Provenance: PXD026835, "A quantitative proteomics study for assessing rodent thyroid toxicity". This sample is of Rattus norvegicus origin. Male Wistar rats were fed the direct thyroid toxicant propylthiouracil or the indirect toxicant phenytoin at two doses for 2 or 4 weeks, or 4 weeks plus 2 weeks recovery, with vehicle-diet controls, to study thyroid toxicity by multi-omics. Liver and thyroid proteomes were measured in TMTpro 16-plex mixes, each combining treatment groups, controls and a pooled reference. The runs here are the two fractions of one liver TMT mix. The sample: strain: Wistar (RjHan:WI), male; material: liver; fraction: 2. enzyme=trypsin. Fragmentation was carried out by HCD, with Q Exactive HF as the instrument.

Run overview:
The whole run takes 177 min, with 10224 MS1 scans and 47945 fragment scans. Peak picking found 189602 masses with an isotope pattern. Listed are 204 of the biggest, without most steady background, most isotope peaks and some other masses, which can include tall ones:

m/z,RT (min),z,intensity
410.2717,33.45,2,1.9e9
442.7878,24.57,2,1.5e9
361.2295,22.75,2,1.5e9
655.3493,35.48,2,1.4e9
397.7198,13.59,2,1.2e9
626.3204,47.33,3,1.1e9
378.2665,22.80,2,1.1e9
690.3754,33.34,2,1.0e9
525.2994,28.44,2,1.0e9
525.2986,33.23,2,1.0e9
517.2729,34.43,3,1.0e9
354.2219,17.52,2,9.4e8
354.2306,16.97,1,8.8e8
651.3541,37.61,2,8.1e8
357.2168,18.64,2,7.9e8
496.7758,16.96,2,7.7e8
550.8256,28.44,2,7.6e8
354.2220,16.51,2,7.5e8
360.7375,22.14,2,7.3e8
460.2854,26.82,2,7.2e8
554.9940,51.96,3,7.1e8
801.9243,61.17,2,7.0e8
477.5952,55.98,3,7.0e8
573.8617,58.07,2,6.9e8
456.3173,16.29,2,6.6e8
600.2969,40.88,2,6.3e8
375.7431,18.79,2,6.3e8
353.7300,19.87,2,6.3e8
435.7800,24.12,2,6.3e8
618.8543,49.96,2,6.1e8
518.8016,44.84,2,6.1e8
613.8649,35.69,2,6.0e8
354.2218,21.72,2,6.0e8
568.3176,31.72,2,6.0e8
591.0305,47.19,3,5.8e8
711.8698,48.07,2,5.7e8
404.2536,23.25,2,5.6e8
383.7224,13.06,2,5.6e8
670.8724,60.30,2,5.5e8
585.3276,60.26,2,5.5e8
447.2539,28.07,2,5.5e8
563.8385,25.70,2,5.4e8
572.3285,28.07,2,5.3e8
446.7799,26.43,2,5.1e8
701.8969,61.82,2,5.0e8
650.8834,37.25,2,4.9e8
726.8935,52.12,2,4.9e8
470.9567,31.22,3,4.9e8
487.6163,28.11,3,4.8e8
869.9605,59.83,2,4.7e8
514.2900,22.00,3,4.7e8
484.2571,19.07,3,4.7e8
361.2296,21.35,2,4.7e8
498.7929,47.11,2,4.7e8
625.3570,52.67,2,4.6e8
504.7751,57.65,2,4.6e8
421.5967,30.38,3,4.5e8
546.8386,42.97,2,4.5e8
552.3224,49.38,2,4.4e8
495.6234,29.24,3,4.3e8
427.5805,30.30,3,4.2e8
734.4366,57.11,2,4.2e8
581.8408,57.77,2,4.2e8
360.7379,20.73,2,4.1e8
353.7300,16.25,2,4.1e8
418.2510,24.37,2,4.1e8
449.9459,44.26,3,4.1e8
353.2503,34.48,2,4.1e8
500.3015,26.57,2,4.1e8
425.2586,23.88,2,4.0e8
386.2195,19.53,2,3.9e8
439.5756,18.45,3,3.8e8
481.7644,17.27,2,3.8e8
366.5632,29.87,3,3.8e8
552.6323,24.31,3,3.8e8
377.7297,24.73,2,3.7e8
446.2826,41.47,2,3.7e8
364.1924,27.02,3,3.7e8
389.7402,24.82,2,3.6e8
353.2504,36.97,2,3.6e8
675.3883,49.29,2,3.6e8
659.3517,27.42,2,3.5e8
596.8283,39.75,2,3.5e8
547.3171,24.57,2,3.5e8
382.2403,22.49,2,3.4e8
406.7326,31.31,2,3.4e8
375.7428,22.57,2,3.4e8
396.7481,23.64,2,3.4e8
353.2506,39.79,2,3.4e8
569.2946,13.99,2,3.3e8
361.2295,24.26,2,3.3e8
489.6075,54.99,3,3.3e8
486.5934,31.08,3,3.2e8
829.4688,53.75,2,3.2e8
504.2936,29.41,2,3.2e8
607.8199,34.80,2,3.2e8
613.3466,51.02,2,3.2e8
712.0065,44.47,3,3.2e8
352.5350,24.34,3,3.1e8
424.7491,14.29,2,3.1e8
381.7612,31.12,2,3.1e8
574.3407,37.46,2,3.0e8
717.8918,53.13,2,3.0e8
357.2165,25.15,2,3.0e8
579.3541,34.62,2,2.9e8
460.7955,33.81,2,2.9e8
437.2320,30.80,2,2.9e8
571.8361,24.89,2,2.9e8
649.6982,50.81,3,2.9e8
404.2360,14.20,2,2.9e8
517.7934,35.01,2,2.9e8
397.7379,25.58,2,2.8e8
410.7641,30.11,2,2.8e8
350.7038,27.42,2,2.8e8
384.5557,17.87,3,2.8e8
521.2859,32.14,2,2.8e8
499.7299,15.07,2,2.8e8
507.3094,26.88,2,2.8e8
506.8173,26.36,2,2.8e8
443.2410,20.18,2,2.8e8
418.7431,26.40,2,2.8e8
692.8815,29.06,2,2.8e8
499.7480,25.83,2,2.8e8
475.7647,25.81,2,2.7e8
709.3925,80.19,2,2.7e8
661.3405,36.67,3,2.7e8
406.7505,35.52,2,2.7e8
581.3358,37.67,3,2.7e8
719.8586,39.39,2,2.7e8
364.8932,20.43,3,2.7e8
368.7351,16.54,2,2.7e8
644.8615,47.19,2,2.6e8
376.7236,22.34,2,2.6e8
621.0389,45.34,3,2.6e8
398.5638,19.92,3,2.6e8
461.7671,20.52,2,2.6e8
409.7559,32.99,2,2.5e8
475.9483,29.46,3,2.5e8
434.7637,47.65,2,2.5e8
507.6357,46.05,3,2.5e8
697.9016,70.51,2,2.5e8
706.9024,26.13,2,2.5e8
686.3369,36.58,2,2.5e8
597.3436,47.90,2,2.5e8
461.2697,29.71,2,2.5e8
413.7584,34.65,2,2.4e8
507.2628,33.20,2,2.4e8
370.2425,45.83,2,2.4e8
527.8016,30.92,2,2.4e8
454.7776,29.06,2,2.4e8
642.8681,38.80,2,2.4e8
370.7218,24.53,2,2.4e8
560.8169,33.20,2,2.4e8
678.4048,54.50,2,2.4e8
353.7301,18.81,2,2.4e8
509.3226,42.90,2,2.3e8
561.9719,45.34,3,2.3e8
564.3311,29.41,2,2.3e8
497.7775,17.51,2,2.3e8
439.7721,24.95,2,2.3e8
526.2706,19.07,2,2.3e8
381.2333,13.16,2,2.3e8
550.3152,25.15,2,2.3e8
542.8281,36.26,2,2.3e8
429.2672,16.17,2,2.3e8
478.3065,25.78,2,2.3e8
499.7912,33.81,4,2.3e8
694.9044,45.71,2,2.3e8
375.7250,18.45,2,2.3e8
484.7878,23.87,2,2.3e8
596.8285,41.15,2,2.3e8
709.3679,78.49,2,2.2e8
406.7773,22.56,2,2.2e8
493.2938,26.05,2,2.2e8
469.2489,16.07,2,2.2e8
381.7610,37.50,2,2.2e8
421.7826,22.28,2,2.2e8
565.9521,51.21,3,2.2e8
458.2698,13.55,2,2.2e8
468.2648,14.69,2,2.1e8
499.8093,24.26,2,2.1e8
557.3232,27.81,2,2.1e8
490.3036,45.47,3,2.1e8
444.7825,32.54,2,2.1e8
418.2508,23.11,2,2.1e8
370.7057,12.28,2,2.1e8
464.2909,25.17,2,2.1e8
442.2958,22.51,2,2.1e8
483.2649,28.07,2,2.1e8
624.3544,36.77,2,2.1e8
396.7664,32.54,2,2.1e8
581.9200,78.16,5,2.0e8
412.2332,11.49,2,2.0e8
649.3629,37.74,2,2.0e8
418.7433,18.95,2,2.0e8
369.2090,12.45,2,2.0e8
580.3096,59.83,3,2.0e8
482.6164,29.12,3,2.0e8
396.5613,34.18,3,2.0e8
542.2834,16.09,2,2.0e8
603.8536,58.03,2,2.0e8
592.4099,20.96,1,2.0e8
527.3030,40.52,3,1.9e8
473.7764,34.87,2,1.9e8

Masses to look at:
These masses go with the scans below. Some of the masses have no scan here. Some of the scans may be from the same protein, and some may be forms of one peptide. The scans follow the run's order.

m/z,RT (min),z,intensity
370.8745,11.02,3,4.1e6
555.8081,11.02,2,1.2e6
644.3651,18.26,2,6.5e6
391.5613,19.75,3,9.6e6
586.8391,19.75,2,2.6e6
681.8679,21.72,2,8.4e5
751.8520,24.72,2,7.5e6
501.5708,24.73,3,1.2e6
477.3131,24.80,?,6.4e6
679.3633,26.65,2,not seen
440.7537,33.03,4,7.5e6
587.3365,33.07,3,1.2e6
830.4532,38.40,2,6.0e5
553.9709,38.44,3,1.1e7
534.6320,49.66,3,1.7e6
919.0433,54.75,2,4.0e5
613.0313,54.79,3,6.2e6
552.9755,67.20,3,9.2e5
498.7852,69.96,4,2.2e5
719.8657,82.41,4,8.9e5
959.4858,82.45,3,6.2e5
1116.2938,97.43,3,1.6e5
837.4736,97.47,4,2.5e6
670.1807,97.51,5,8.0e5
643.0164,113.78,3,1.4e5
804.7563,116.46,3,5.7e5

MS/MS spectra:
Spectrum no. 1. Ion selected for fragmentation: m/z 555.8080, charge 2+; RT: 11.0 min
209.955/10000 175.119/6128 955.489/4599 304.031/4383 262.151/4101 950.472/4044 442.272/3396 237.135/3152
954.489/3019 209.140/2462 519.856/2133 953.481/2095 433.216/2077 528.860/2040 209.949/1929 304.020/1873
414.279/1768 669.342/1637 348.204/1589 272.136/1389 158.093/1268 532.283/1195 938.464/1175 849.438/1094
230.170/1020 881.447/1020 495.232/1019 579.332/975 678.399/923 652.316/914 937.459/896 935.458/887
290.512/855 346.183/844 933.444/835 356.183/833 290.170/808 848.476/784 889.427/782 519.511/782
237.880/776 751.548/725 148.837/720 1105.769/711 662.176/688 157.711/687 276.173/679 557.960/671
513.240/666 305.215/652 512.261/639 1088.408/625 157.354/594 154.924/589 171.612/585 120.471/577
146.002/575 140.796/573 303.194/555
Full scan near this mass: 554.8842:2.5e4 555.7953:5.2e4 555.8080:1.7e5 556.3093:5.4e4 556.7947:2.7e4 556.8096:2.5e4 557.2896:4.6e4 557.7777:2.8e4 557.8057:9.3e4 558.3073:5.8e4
Fragment assignments: {"175.119": "y1", "442.272": "b1", "433.216": "y4", "414.279": "a1", "669.342": "y6", "272.136": "y2-NH3", "158.093": "y1-NH3", "532.283": "y5", "579.332": "b2", "678.399": "b3", "652.316": "y6-NH3", "346.183": "y3", "305.215": "whole tag"}
Possible peptides:
1. [+304.2071]-HHVSGNR (99%)
Source protein: Mitochondrial peptide methionine sulfoxide reductase (Msra, Q923M1)

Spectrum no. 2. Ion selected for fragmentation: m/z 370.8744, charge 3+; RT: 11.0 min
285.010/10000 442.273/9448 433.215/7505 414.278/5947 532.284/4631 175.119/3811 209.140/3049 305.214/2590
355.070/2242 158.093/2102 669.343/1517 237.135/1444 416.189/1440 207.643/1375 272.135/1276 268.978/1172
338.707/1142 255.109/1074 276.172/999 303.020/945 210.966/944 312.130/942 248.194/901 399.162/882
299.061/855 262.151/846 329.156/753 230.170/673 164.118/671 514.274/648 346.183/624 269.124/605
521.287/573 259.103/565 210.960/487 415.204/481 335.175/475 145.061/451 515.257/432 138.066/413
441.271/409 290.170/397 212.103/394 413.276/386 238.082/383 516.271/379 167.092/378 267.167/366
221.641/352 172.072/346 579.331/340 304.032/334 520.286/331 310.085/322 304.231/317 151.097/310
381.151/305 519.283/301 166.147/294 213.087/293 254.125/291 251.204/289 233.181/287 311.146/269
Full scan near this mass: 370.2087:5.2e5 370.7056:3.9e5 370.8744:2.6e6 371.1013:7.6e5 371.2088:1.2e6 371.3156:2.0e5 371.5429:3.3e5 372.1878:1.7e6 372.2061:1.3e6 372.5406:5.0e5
Same neutral mass as scan 1, at another charge and at about the same time. Shared peaks include that scan's b1, b2, y1, y3, y4, y5 and y6.
Fragment assignments: {"442.273": "b1", "433.215": "y4", "414.278": "a1", "532.284": "y5", "175.119": "y1", "209.140": "internal HV-CO", "305.214": "whole tag", "158.093": "y1-NH3", "669.343": "y6", "237.135": "internal HV", "416.189": "y4-NH3", "272.135": "y2-NH3", "329.156": "y3-NH3", "514.274": "y5-H2O", "346.183": "y3", "259.103": "internal SGN", "415.204": "y4-H2O", "335.175": "y6^2+", "145.061": "internal SG", "515.257": "y5-NH3", "290.170": "b2^2+", "221.641": "b1^2+", "172.072": "internal GN", "579.331": "b2"}
Possible peptides:
1. [+304.2071]-HHVSGNR (99%)
Source protein: Mitochondrial peptide methionine sulfoxide reductase (Msra, Q923M1)

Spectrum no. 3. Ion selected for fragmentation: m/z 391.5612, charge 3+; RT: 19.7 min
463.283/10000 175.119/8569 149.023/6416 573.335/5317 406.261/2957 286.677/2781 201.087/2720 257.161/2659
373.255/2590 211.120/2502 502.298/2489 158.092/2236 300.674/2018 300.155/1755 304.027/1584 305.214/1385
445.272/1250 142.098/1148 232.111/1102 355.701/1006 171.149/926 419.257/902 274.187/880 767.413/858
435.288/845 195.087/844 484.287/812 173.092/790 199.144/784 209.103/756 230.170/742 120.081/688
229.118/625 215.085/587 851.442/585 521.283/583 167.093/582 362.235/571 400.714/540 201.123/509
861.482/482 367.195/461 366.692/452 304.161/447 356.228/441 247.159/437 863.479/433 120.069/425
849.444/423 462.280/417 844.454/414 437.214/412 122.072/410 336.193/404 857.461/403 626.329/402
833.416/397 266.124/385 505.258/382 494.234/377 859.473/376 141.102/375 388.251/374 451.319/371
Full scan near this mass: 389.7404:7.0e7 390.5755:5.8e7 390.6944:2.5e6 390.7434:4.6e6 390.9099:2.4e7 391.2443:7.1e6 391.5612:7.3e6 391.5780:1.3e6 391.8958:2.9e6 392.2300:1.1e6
Fragment assignments: {"463.283": "b2", "175.119": "y1", "573.335": "y5", "406.261": "b1", "201.087": "internal AE", "257.161": "y2-NH3", "373.255": "y3", "502.298": "y4", "158.092": "y1-NH3", "300.674": "b3^2+", "300.155": "internal AEV", "305.214": "whole tag", "445.272": "b2-H2O", "355.701": "y6^2+", "171.149": "internal VV-CO", "274.187": "y2", "767.413": "y7", "435.288": "a2", "195.087": "internal GH", "484.287": "y4-H2O", "173.092": "internal AE-CO", "199.144": "internal VV", "209.103": "internal HA", "229.118": "internal EV", "167.093": "internal GH-CO", "400.714": "b5^2+", "201.123": "internal EV-CO", "356.228": "y3-NH3", "437.214": "internal HAEV", "336.193": "b4^2+", "266.124": "internal GHA"}
Possible peptides:
1. [+304.2071]-TGHAEVVR (99%)
Source protein: Mitochondrial peptide methionine sulfoxide reductase (Msra, Q923M1)

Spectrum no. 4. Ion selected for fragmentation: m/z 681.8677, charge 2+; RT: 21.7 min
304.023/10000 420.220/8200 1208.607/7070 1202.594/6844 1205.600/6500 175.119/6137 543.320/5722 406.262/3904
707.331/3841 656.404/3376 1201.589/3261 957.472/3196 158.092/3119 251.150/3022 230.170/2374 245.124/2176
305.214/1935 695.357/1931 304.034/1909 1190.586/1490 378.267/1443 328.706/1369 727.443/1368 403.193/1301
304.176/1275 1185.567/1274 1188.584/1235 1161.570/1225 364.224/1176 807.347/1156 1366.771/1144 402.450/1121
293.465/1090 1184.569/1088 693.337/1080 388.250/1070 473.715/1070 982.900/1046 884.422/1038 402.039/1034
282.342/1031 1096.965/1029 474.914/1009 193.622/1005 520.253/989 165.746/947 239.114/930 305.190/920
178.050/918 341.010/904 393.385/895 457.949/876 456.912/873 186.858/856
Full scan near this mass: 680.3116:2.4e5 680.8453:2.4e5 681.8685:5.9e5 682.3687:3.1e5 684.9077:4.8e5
Fragment assignments: {"420.220": "y4", "175.119": "y1", "543.320": "b2", "406.262": "b1", "707.331": "y7", "656.404": "b3", "957.472": "y9", "158.092": "y1-NH3", "245.124": "y2-NH3", "305.214": "whole tag", "378.267": "a1", "727.443": "b4", "403.193": "y4-NH3"}
Possible peptides:
1. [+304.2071]-THLASEGTSR (99%)
Source protein: Alcohol dehydrogenase 6 (Adh6, Q5XI95)

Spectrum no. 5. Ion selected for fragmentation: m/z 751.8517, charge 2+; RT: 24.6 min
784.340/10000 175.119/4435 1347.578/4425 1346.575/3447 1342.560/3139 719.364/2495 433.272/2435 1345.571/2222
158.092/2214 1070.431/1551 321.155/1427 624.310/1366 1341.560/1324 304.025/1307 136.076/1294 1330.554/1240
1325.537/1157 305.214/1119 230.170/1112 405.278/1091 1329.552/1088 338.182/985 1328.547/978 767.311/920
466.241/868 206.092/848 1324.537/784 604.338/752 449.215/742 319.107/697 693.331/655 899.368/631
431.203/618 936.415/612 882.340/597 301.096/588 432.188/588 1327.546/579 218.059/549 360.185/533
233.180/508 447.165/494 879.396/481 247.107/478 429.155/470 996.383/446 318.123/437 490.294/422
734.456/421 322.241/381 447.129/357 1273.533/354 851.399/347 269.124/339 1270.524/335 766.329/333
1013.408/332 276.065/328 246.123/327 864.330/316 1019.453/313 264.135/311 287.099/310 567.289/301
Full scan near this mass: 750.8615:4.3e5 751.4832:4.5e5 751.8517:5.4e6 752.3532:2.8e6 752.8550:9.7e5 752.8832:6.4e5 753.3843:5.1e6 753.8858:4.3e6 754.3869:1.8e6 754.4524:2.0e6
Fragment assignments: {"784.340": "y6", "175.119": "y1", "719.364": "b4", "433.272": "b1", "158.092": "y1-NH3", "1070.431": "y9", "321.155": "y2-NH3", "624.310": "y5", "136.076": "imm. Y", "305.214": "whole tag", "405.278": "a1", "338.182": "y2", "767.311": "y6-NH3", "466.241": "y3", "604.338": "b3", "449.215": "y3-NH3", "319.107": "internal C[+57.0215]GT", "899.368": "y7", "936.415": "b6", "882.340": "y7-NH3", "301.096": "internal C[+57.0215]GT-H2O", "218.059": "internal C[+57.0215]G", "447.165": "internal C[+57.0215]GTQ", "879.396": "b5", "996.383": "y8-NH3", "490.294": "b2", "447.129": "internal GNDC[+57.0215]", "851.399": "a5", "766.329": "y6-H2O", "1013.408": "y8", "276.065": "internal DC[+57.0215]", "1019.453": "b7-H2O", "287.099": "internal GND", "567.289": "y4"}
Possible peptides:
1. [+304.2071]-QGNDC[+57.0215]GTQYR (99%)
Source protein: Mitochondrial peptide methionine sulfoxide reductase (Msra, Q923M1)

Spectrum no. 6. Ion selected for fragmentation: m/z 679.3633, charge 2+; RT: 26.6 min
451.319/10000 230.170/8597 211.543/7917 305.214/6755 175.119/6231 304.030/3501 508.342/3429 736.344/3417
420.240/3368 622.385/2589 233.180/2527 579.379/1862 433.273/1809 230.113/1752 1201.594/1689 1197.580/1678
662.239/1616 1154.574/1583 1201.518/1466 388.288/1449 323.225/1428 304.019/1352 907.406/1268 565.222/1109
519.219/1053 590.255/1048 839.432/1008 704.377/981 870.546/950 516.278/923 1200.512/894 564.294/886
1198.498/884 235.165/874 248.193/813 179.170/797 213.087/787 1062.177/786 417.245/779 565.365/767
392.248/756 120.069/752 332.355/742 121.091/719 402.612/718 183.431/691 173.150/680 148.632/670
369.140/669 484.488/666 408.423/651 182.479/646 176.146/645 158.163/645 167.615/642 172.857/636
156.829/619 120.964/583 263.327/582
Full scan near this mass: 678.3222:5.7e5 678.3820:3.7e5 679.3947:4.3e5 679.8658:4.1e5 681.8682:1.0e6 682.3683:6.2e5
Fragment assignments: {"451.319": "y1", "305.214": "whole tag", "736.344": "b5", "420.240": "b1", "622.385": "y3", "907.406": "b7", "564.294": "b3", "565.365": "y2", "392.248": "a1"}
Possible peptides:
1. [+304.2071]-DGSGDGNK[+304.2071] (95%)
Source protein: ATP-dependent clpX-like chaperone, mitochondrial (Clpx, Q5U2U0)

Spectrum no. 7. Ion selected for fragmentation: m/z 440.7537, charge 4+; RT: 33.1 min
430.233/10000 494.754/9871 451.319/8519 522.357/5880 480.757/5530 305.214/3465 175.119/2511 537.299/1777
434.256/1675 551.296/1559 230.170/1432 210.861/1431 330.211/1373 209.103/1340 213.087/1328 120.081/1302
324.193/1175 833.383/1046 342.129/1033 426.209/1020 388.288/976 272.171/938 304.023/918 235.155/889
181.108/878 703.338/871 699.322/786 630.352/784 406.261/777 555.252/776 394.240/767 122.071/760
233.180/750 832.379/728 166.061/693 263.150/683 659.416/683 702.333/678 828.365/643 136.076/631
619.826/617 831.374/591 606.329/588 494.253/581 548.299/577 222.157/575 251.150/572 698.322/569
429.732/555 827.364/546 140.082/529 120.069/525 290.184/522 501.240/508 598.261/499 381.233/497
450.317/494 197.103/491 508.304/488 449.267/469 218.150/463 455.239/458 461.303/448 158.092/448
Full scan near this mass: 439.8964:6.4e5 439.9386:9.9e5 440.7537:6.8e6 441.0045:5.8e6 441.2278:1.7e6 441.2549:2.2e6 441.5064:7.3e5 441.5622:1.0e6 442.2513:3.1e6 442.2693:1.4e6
Fragment assignments: {"430.233": "b5^2+", "494.754": "b6^2+", "451.319": "y1", "522.357": "y2", "305.214": "whole tag", "434.256": "b1", "551.296": "b7^2+", "330.211": "y3^2+", "209.103": "internal HA", "213.087": "internal PD", "324.193": "b3^2+", "342.129": "internal PDE", "426.209": "internal GRPD", "181.108": "internal HA-CO", "630.352": "b3-NH3", "406.261": "a1", "659.416": "y3", "619.826": "b8^2+", "251.150": "internal IH"}
Possible peptides:
1. [+304.2071]-EGRPDEIHAK[+304.2071] (99%)
Source protein: MICOS complex subunit (Apool, A6IV95)

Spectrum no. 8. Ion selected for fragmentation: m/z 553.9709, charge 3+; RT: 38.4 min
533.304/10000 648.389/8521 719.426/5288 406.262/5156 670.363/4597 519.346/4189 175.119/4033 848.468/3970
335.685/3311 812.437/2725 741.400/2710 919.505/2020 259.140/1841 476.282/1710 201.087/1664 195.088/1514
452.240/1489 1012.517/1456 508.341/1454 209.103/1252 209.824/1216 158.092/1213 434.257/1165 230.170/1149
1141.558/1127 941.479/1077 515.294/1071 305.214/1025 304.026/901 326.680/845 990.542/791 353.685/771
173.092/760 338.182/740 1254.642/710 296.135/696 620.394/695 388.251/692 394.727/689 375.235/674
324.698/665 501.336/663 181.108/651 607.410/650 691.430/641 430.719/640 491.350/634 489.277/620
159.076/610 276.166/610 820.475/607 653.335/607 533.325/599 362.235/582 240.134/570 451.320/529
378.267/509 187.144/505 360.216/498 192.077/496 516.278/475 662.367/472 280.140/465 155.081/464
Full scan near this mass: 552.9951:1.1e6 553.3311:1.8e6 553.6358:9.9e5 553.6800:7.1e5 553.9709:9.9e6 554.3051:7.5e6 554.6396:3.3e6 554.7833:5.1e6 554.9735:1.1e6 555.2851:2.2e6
Fragment assignments: {"533.304": "y5", "648.389": "b3", "719.426": "b4", "406.262": "b1", "670.363": "y6", "519.346": "b2", "175.119": "y1", "848.468": "b5", "335.685": "y6^2+", "812.437": "y8", "741.400": "y7", "919.505": "b6", "259.140": "y2-NH3", "476.282": "y4", "201.087": "internal EA", "195.088": "internal HG", "1012.517": "y10", "209.103": "internal AH", "158.092": "y1-NH3", "1141.558": "y11", "941.479": "y9", "515.294": "y5-H2O", "305.214": "whole tag", "326.680": "y6-H2O^2+", "990.542": "b7", "173.092": "internal EA-CO", "1254.642": "y12", "296.135": "internal HGT", "620.394": "a3", "375.235": "y3", "501.336": "b2-H2O", "181.108": "internal AH-CO", "691.430": "a4", "491.350": "a2", "159.076": "internal GT", "276.166": "y2", "820.475": "a5", "653.335": "y6-NH3", "378.267": "a1", "516.278": "y5-NH3", "280.140": "internal AAH"}
Possible peptides:
1. [+304.2071]-TIEAEAAHGTVTR (99%)
Source protein: Isocitrate dehydrogenase [NADP], mitochondrial (Idh2, P56574)

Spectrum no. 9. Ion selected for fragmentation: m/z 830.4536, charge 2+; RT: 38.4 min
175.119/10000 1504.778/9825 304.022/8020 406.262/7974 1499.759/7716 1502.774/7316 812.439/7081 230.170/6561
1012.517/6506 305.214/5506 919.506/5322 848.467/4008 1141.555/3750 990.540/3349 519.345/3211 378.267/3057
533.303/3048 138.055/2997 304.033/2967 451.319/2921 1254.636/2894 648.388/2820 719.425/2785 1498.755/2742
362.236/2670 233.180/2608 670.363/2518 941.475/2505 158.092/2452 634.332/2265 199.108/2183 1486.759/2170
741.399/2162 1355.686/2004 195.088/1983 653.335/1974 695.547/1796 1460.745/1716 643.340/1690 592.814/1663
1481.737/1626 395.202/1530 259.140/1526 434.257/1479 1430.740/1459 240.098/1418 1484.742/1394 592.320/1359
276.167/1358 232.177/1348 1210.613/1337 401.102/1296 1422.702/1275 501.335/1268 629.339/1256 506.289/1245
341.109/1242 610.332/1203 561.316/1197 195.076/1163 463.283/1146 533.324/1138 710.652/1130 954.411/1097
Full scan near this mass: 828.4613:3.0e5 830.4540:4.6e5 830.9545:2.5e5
Same neutral mass as scan 8, in a different charge state and at about the same time. Shared peaks include scan 8's y5, y6, y7, y8, y9, y10, y11 and y12.
Fragment assignments: {"175.119": "y1", "406.262": "b1", "812.439": "y8", "1012.517": "y10", "305.214": "whole tag", "919.506": "b6", "848.467": "b5", "1141.555": "y11", "990.540": "b7", "519.345": "b2", "378.267": "a1", "533.303": "y5", "1254.636": "y12", "648.388": "b3", "719.425": "b4", "670.363": "y6", "941.475": "y9", "158.092": "y1-NH3", "634.332": "b10-H2O^2+", "741.399": "y7", "195.088": "internal HG", "653.335": "y6-NH3", "643.340": "b10^2+", "592.814": "b9^2+", "395.202": "internal HGTV", "259.140": "y2-NH3", "276.167": "y2", "501.335": "b2-H2O"}
Possible peptides:
1. [+304.2071]-TIEAEAAHGTVTR (99%)
Source protein: Isocitrate dehydrogenase [NADP], mitochondrial (Idh2, P56574)

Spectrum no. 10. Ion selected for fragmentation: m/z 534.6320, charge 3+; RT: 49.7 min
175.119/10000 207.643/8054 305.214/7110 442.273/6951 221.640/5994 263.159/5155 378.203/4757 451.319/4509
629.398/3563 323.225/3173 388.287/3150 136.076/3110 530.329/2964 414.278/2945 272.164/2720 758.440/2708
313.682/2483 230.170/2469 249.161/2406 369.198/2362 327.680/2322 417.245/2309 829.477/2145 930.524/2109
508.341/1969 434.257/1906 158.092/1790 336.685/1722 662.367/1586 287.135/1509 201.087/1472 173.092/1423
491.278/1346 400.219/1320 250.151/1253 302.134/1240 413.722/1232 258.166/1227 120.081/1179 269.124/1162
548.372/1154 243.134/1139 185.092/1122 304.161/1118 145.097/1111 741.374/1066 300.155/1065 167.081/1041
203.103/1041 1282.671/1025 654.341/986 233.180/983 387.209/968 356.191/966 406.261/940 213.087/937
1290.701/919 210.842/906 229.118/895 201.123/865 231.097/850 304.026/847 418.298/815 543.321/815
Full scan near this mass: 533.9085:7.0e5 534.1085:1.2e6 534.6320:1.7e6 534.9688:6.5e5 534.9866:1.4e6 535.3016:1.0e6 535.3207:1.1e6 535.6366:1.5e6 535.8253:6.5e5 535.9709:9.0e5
Fragment assignments: {"175.119": "y1", "305.214": "whole tag", "442.273": "b1", "221.640": "b1^2+", "263.159": "b2-H2O^2+", "378.203": "b4-H2O^2+", "629.398": "y5", "530.329": "y4", "414.278": "a1", "272.164": "b2^2+", "758.440": "y6", "327.680": "b3-H2O^2+", "417.245": "y3", "829.477": "y7", "930.524": "y8", "158.092": "y1-NH3", "336.685": "b3^2+", "287.135": "y2-NH3", "201.087": "internal AE", "173.092": "internal TA", "400.219": "y3-NH3", "302.134": "internal ETA", "413.722": "b5-H2O^2+", "243.134": "internal LE", "304.161": "y2", "145.097": "internal TA-CO", "300.155": "internal AEV", "203.103": "internal TE-CO", "387.209": "b4^2+", "213.087": "internal TE-H2O", "229.118": "internal EV", "201.123": "internal EV-CO", "231.097": "internal TE", "543.321": "b2"}
Possible peptides:
1. [+304.2071]-HTETAEVLLER (99%)
Source protein: 3-hydroxyisobutyryl-CoA hydrolase, mitochondrial (Hibch, Q5XIE6)

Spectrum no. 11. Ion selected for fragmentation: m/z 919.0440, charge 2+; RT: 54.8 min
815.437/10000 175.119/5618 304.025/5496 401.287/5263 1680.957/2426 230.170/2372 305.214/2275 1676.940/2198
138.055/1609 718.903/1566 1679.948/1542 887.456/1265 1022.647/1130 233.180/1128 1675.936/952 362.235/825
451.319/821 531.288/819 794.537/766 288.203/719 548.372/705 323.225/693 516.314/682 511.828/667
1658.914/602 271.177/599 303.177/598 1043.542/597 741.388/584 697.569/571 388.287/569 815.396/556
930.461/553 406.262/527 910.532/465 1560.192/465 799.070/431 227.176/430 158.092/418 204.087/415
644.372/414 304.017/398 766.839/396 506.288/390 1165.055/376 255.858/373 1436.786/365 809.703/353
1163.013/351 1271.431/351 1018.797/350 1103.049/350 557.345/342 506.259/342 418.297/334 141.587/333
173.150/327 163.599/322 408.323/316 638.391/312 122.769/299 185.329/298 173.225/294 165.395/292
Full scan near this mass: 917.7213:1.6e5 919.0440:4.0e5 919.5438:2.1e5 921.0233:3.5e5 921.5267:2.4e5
Fragment assignments: {"815.437": "y7", "175.119": "y1", "401.287": "y3", "305.214": "whole tag", "718.903": "b8^2+", "1022.647": "b4", "362.235": "b1", "794.537": "b2", "288.203": "y2", "516.314": "y4", "271.177": "y2-NH3", "1043.542": "y9", "741.388": "y6-NH3", "930.461": "y8", "910.532": "prec-NH3^2+", "227.176": "internal LI", "158.092": "y1-NH3", "644.372": "y5", "1436.786": "b8"}
Possible peptides:
1. [+304.2071]-GK[+304.2071]LDGNQDLIR (99%)
Source protein: Isocitrate dehydrogenase [NADP], mitochondrial (Idh2, P56574)

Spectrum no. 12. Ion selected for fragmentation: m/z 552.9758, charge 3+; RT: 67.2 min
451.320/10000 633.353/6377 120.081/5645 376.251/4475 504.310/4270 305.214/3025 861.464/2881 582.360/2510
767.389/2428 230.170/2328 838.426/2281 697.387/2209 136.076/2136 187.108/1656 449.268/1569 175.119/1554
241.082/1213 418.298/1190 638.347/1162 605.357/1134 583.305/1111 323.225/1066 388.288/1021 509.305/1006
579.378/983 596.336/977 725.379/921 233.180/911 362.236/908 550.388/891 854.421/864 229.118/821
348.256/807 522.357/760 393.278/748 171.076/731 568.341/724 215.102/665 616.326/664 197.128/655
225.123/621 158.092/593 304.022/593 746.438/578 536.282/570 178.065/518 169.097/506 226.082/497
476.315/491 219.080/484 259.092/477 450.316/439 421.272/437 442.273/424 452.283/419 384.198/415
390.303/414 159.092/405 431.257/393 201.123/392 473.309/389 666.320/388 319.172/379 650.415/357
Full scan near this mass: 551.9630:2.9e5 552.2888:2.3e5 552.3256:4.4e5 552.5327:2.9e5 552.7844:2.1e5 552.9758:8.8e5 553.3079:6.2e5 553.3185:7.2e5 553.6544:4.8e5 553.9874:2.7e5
Fragment assignments: {"451.320": "y1", "633.353": "b3", "376.251": "b1", "504.310": "b2", "305.214": "whole tag", "861.464": "b5", "582.360": "y2", "697.387": "y3", "187.108": "internal DV-CO", "605.357": "a3", "229.118": "internal LD", "348.256": "a1", "215.102": "internal DV", "616.326": "b3-NH3", "746.438": "b4", "476.315": "a2", "201.123": "internal LD-CO"}
Possible peptides:
1. [+304.2071]-AQELDVDMK[+304.2071] (99%)
Source protein: NADH dehydrogenase [ubiquinone] iron-sulfur protein 8, mitochondrial (Ndufs8, A0A8I6AL00)
Likely interfering peptide: [+304.2071]-GFEEAVAAGAK[+304.2071], charge 3, m/z 553.32; its peaks: b2 509.305, y2 522.357, y3 579.378, b3 638.347, y4 650.415, b4 767.389, b5 838.426

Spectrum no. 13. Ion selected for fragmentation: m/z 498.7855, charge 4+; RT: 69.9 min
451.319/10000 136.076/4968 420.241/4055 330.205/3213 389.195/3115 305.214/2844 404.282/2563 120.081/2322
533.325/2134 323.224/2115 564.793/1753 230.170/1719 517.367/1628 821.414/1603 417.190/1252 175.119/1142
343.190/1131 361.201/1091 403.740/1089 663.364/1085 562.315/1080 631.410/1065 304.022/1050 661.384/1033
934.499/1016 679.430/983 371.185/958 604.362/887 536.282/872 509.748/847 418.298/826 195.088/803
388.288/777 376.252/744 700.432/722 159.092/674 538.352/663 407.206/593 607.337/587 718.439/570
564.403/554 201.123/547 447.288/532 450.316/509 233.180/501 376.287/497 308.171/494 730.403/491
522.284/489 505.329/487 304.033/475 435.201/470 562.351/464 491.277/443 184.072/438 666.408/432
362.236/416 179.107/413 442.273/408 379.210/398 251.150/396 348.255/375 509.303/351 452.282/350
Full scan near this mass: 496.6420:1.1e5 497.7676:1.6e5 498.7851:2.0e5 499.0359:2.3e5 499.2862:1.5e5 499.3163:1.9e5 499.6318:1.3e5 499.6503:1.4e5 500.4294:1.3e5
Fragment assignments: {"451.319": "y1", "420.241": "b1", "305.214": "whole tag", "533.325": "b2", "564.793": "b8^2+", "821.414": "b5", "661.384": "b4", "934.499": "b6", "604.362": "b3", "536.282": "b7^2+", "308.171": "internal IHG", "730.403": "y11^2+", "505.329": "a2", "452.282": "y6-H2O^2+"}
Possible peptides:
1. [+304.2071]-DLAGC[+57.0215]IHGLSNVK[+304.2071] (99%)
Source protein: Isocitrate dehydrogenase [NADP], mitochondrial (Idh2, P56574)

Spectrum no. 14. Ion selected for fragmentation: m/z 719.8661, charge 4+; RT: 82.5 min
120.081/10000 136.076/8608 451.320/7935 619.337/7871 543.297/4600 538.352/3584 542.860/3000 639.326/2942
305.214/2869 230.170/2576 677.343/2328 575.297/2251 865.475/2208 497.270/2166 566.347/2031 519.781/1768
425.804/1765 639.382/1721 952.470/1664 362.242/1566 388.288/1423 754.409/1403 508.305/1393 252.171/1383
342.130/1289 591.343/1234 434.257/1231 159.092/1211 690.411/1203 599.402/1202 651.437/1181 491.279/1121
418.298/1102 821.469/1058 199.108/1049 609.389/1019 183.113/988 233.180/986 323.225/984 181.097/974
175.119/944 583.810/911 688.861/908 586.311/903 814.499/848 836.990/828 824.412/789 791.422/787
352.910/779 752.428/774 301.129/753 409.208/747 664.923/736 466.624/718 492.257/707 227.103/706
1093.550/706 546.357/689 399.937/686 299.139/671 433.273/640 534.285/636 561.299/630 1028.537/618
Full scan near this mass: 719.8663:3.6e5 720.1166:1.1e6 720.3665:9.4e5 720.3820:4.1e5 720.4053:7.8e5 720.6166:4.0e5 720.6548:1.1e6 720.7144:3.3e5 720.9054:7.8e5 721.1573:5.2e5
Fragment assignments: {"120.081": "imm. F", "136.076": "imm. Y", "451.320": "y1", "619.337": "b3", "538.352": "y2", "305.214": "whole tag", "865.475": "b5", "591.343": "a3", "434.257": "b1", "651.437": "y3", "491.279": "b2", "814.499": "y4", "301.129": "internal YH", "1028.537": "b6"}
Possible peptides:
1. [+304.2071]-EGQVFYYAEDYHQQYLSK[+304.2071] (99%)
Source protein: Mitochondrial peptide methionine sulfoxide reductase (Msra, Q923M1)

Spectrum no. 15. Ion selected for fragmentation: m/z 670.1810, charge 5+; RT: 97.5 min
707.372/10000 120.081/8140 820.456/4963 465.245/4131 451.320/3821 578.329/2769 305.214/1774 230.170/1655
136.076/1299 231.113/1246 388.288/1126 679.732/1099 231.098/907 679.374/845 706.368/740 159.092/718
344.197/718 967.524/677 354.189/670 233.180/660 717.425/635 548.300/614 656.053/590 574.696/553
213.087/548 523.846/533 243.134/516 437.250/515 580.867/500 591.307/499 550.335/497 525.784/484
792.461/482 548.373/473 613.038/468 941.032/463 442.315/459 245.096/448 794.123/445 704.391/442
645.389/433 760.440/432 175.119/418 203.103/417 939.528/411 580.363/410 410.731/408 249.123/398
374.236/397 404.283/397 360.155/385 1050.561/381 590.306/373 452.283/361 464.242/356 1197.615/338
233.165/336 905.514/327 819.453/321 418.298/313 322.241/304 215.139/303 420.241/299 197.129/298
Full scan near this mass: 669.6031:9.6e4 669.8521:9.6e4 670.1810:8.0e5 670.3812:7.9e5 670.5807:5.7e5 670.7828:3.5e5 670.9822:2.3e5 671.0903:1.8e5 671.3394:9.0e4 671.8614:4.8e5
Fragment assignments: {"707.372": "b3", "120.081": "imm. F", "820.456": "b4", "465.245": "b1", "451.320": "y1", "578.329": "b2", "305.214": "whole tag", "136.076": "imm. Y", "231.113": "internal FT-H2O", "679.732": "y9^3+", "231.098": "internal TE", "679.374": "a3", "967.524": "b5", "717.425": "y10^3+", "656.053": "y8^3+", "574.696": "y6^3+", "213.087": "internal TE-H2O", "523.846": "y3^2+", "243.134": "internal LE", "437.250": "a1", "580.867": "y4^2+", "550.335": "a2", "792.461": "a4", "613.038": "y7^3+", "442.315": "y2^2+", "794.123": "y12^3+", "645.389": "y5^2+", "760.440": "y11^3+", "203.103": "internal TE-CO", "939.528": "a5", "249.123": "internal FT", "1050.561": "b6-H2O", "1197.615": "b7", "215.139": "internal LE-CO"}
Possible peptides:
1. [+304.2071]-C[+57.0215]LELFTELAEDK[+304.2071]ENYK[+304.2071]K[+304.2071] (99%)
Source protein: Heat shock protein HSP 90-alpha (Hsp90aa1, P82995)

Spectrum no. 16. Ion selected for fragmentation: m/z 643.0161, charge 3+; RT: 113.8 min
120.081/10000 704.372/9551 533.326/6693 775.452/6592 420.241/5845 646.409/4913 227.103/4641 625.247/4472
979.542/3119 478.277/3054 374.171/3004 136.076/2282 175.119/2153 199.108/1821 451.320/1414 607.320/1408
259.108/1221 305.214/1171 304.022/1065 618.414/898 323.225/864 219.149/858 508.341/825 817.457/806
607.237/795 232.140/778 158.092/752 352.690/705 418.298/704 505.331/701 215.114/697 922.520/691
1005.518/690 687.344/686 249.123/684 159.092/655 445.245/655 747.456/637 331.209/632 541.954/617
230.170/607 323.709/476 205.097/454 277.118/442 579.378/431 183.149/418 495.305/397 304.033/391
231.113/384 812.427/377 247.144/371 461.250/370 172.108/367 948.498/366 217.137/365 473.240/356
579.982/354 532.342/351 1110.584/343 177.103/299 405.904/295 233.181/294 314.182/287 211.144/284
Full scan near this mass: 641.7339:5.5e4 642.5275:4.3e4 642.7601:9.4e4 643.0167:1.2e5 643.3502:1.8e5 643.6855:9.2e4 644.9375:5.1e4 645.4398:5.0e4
Fragment assignments: {"120.081": "imm. F", "704.372": "y6", "533.326": "b2", "775.452": "b4", "420.241": "b1", "646.409": "b3", "227.103": "internal PE", "979.542": "b6", "478.277": "y4", "374.171": "internal PEF", "175.119": "y1", "199.108": "internal PE-CO", "607.320": "y5", "259.108": "internal EF-H2O", "305.214": "whole tag", "618.414": "a3", "219.149": "internal FV-CO", "817.457": "y7", "232.140": "y2", "158.092": "y1-NH3", "352.690": "y6^2+", "505.331": "a2", "215.114": "y2-NH3", "922.520": "b5", "1005.518": "y9", "687.344": "y6-NH3", "249.123": "internal EF-CO", "747.456": "a4", "331.209": "y3", "205.097": "internal FG", "277.118": "internal EF", "183.149": "internal IP-CO", "247.144": "internal FV", "461.250": "y4-NH3", "948.498": "y8", "473.240": "internal PEFV", "1110.584": "b7", "177.103": "internal FG-CO", "314.182": "y3-NH3", "211.144": "internal IP"}
Possible peptides:
1. [+304.2071]-DLIEFGMIPEFVGR (99%)
Source protein: ATP-dependent clpX-like chaperone, mitochondrial (Clpx, Q5U2U0)

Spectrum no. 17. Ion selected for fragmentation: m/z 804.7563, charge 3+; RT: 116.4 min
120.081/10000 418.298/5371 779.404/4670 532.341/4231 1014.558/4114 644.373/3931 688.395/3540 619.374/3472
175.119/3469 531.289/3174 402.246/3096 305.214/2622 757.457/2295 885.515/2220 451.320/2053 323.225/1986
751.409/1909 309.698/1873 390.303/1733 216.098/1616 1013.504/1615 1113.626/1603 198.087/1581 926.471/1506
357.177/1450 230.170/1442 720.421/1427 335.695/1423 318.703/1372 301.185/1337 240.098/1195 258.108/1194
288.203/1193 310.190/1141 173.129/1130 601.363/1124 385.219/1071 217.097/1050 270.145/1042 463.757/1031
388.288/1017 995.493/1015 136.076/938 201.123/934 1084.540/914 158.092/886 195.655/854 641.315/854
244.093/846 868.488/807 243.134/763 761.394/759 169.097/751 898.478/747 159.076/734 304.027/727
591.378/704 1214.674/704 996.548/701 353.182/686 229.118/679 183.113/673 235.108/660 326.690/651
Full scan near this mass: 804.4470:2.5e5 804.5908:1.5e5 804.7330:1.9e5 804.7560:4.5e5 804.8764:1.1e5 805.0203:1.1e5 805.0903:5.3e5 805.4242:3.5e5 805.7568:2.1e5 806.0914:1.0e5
Fragment assignments: {"120.081": "imm. F", "418.298": "b1", "779.404": "b4", "532.341": "b2", "1014.558": "y8", "644.373": "y5", "619.374": "b3", "175.119": "y1", "531.289": "y4", "402.246": "y3", "305.214": "whole tag", "757.457": "y6", "885.515": "y7", "751.409": "a4", "390.303": "a1", "216.098": "internal NT", "1013.504": "b6", "1113.626": "y9", "198.087": "internal NT-H2O", "926.471": "b5", "357.177": "internal VEQ", "240.098": "internal EQ-H2O", "258.108": "internal EQ", "288.203": "y2", "173.129": "internal TV-CO", "601.363": "b3-H2O", "385.219": "y3-NH3", "217.097": "internal FS-H2O", "995.493": "b6-H2O", "201.123": "internal TV", "1084.540": "b7", "158.092": "y1-NH3", "244.093": "internal EN", "868.488": "y7-NH3", "243.134": "internal LE", "761.394": "b4-H2O", "898.478": "a5", "159.076": "internal SA", "591.378": "a3", "1214.674": "y10", "996.548": "y8-H2O", "229.118": "internal VE", "183.113": "internal TV-H2O", "235.108": "internal FS"}
Possible peptides:
1. [+304.2071]-INSC[+57.0215]FSANTVEQILENLR (99%)
Source protein: 3-hydroxyisobutyryl-CoA hydrolase, mitochondrial (Hibch, Q5XIE6)

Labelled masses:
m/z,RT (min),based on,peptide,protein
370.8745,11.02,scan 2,[+304.2071]-HHVSGNR,Msra
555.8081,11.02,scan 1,[+304.2071]-HHVSGNR,Msra
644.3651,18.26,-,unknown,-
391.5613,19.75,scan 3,[+304.2071]-TGHAEVVR,Msra
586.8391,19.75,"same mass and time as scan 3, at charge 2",[+304.2071]-TGHAEVVR,Msra
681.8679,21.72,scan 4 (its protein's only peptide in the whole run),[+304.2071]-THLASEGTSR,Adh6 (rests on one peptide)
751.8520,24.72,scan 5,[+304.2071]-QGNDC[+57.0215]GTQYR,Msra
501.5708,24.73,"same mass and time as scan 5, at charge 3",[+304.2071]-QGNDC[+57.0215]GTQYR,Msra
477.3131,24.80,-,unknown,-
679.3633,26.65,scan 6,[+304.2071]-DGSGDGNK[+304.2071],Clpx
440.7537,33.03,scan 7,[+304.2071]-EGRPDEIHAK[+304.2071],Apool
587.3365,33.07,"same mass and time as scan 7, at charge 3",[+304.2071]-EGRPDEIHAK[+304.2071],Apool
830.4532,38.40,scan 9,[+304.2071]-TIEAEAAHGTVTR,Idh2
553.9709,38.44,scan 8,[+304.2071]-TIEAEAAHGTVTR,Idh2
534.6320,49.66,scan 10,[+304.2071]-HTETAEVLLER,Hibch
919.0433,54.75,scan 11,[+304.2071]-GK[+304.2071]LDGNQDLIR,Idh2
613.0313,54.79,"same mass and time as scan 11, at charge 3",[+304.2071]-GK[+304.2071]LDGNQDLIR,Idh2
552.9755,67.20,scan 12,[+304.2071]-AQELDVDMK[+304.2071],Ndufs8
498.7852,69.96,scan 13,[+304.2071]-DLAGC[+57.0215]IHGLSNVK[+304.2071],Idh2
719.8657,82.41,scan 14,[+304.2071]-EGQVFYYAEDYHQQYLSK[+304.2071],Msra
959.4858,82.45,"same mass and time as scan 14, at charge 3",[+304.2071]-EGQVFYYAEDYHQQYLSK[+304.2071],Msra
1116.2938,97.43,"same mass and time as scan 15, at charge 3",[+304.2071]-C[+57.0215]LELFTELAEDK[+304.2071]ENYK[+304.2071]K[+304.2071],Hsp90aa1
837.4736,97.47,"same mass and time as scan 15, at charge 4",[+304.2071]-C[+57.0215]LELFTELAEDK[+304.2071]ENYK[+304.2071]K[+304.2071],Hsp90aa1
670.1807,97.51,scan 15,[+304.2071]-C[+57.0215]LELFTELAEDK[+304.2071]ENYK[+304.2071]K[+304.2071],Hsp90aa1
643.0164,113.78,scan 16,[+304.2071]-DLIEFGMIPEFVGR,Clpx
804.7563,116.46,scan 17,[+304.2071]-INSC[+57.0215]FSANTVEQILENLR,Hibch

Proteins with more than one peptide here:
- Scans 1, 2, 3, 5 and 14: 4 peptides of Mitochondrial peptide methionine sulfoxide reductase (Msra, Q923M1). These scans cover residues 48-54, 111-118, 147-156 and 195-212 of its 233 residues.
- Scans 6 and 16: 2 peptides of ATP-dependent clpX-like chaperone, mitochondrial (Clpx, Q5U2U0). These scans cover residues 73-80 and 486-499 of its 633 residues.
- Scans 8, 9, 11 and 13: 3 peptides of Isocitrate dehydrogenase [NADP], mitochondrial (Idh2, P56574). These scans cover residues 341-353, 383-393 and 414-426 of its 452 residues.
- Scans 10 and 17: 2 peptides of 3-hydroxyisobutyryl-CoA hydrolase, mitochondrial (Hibch, Q5XIE6). These scans cover residues 31-41 and 267-284 of its 385 residues.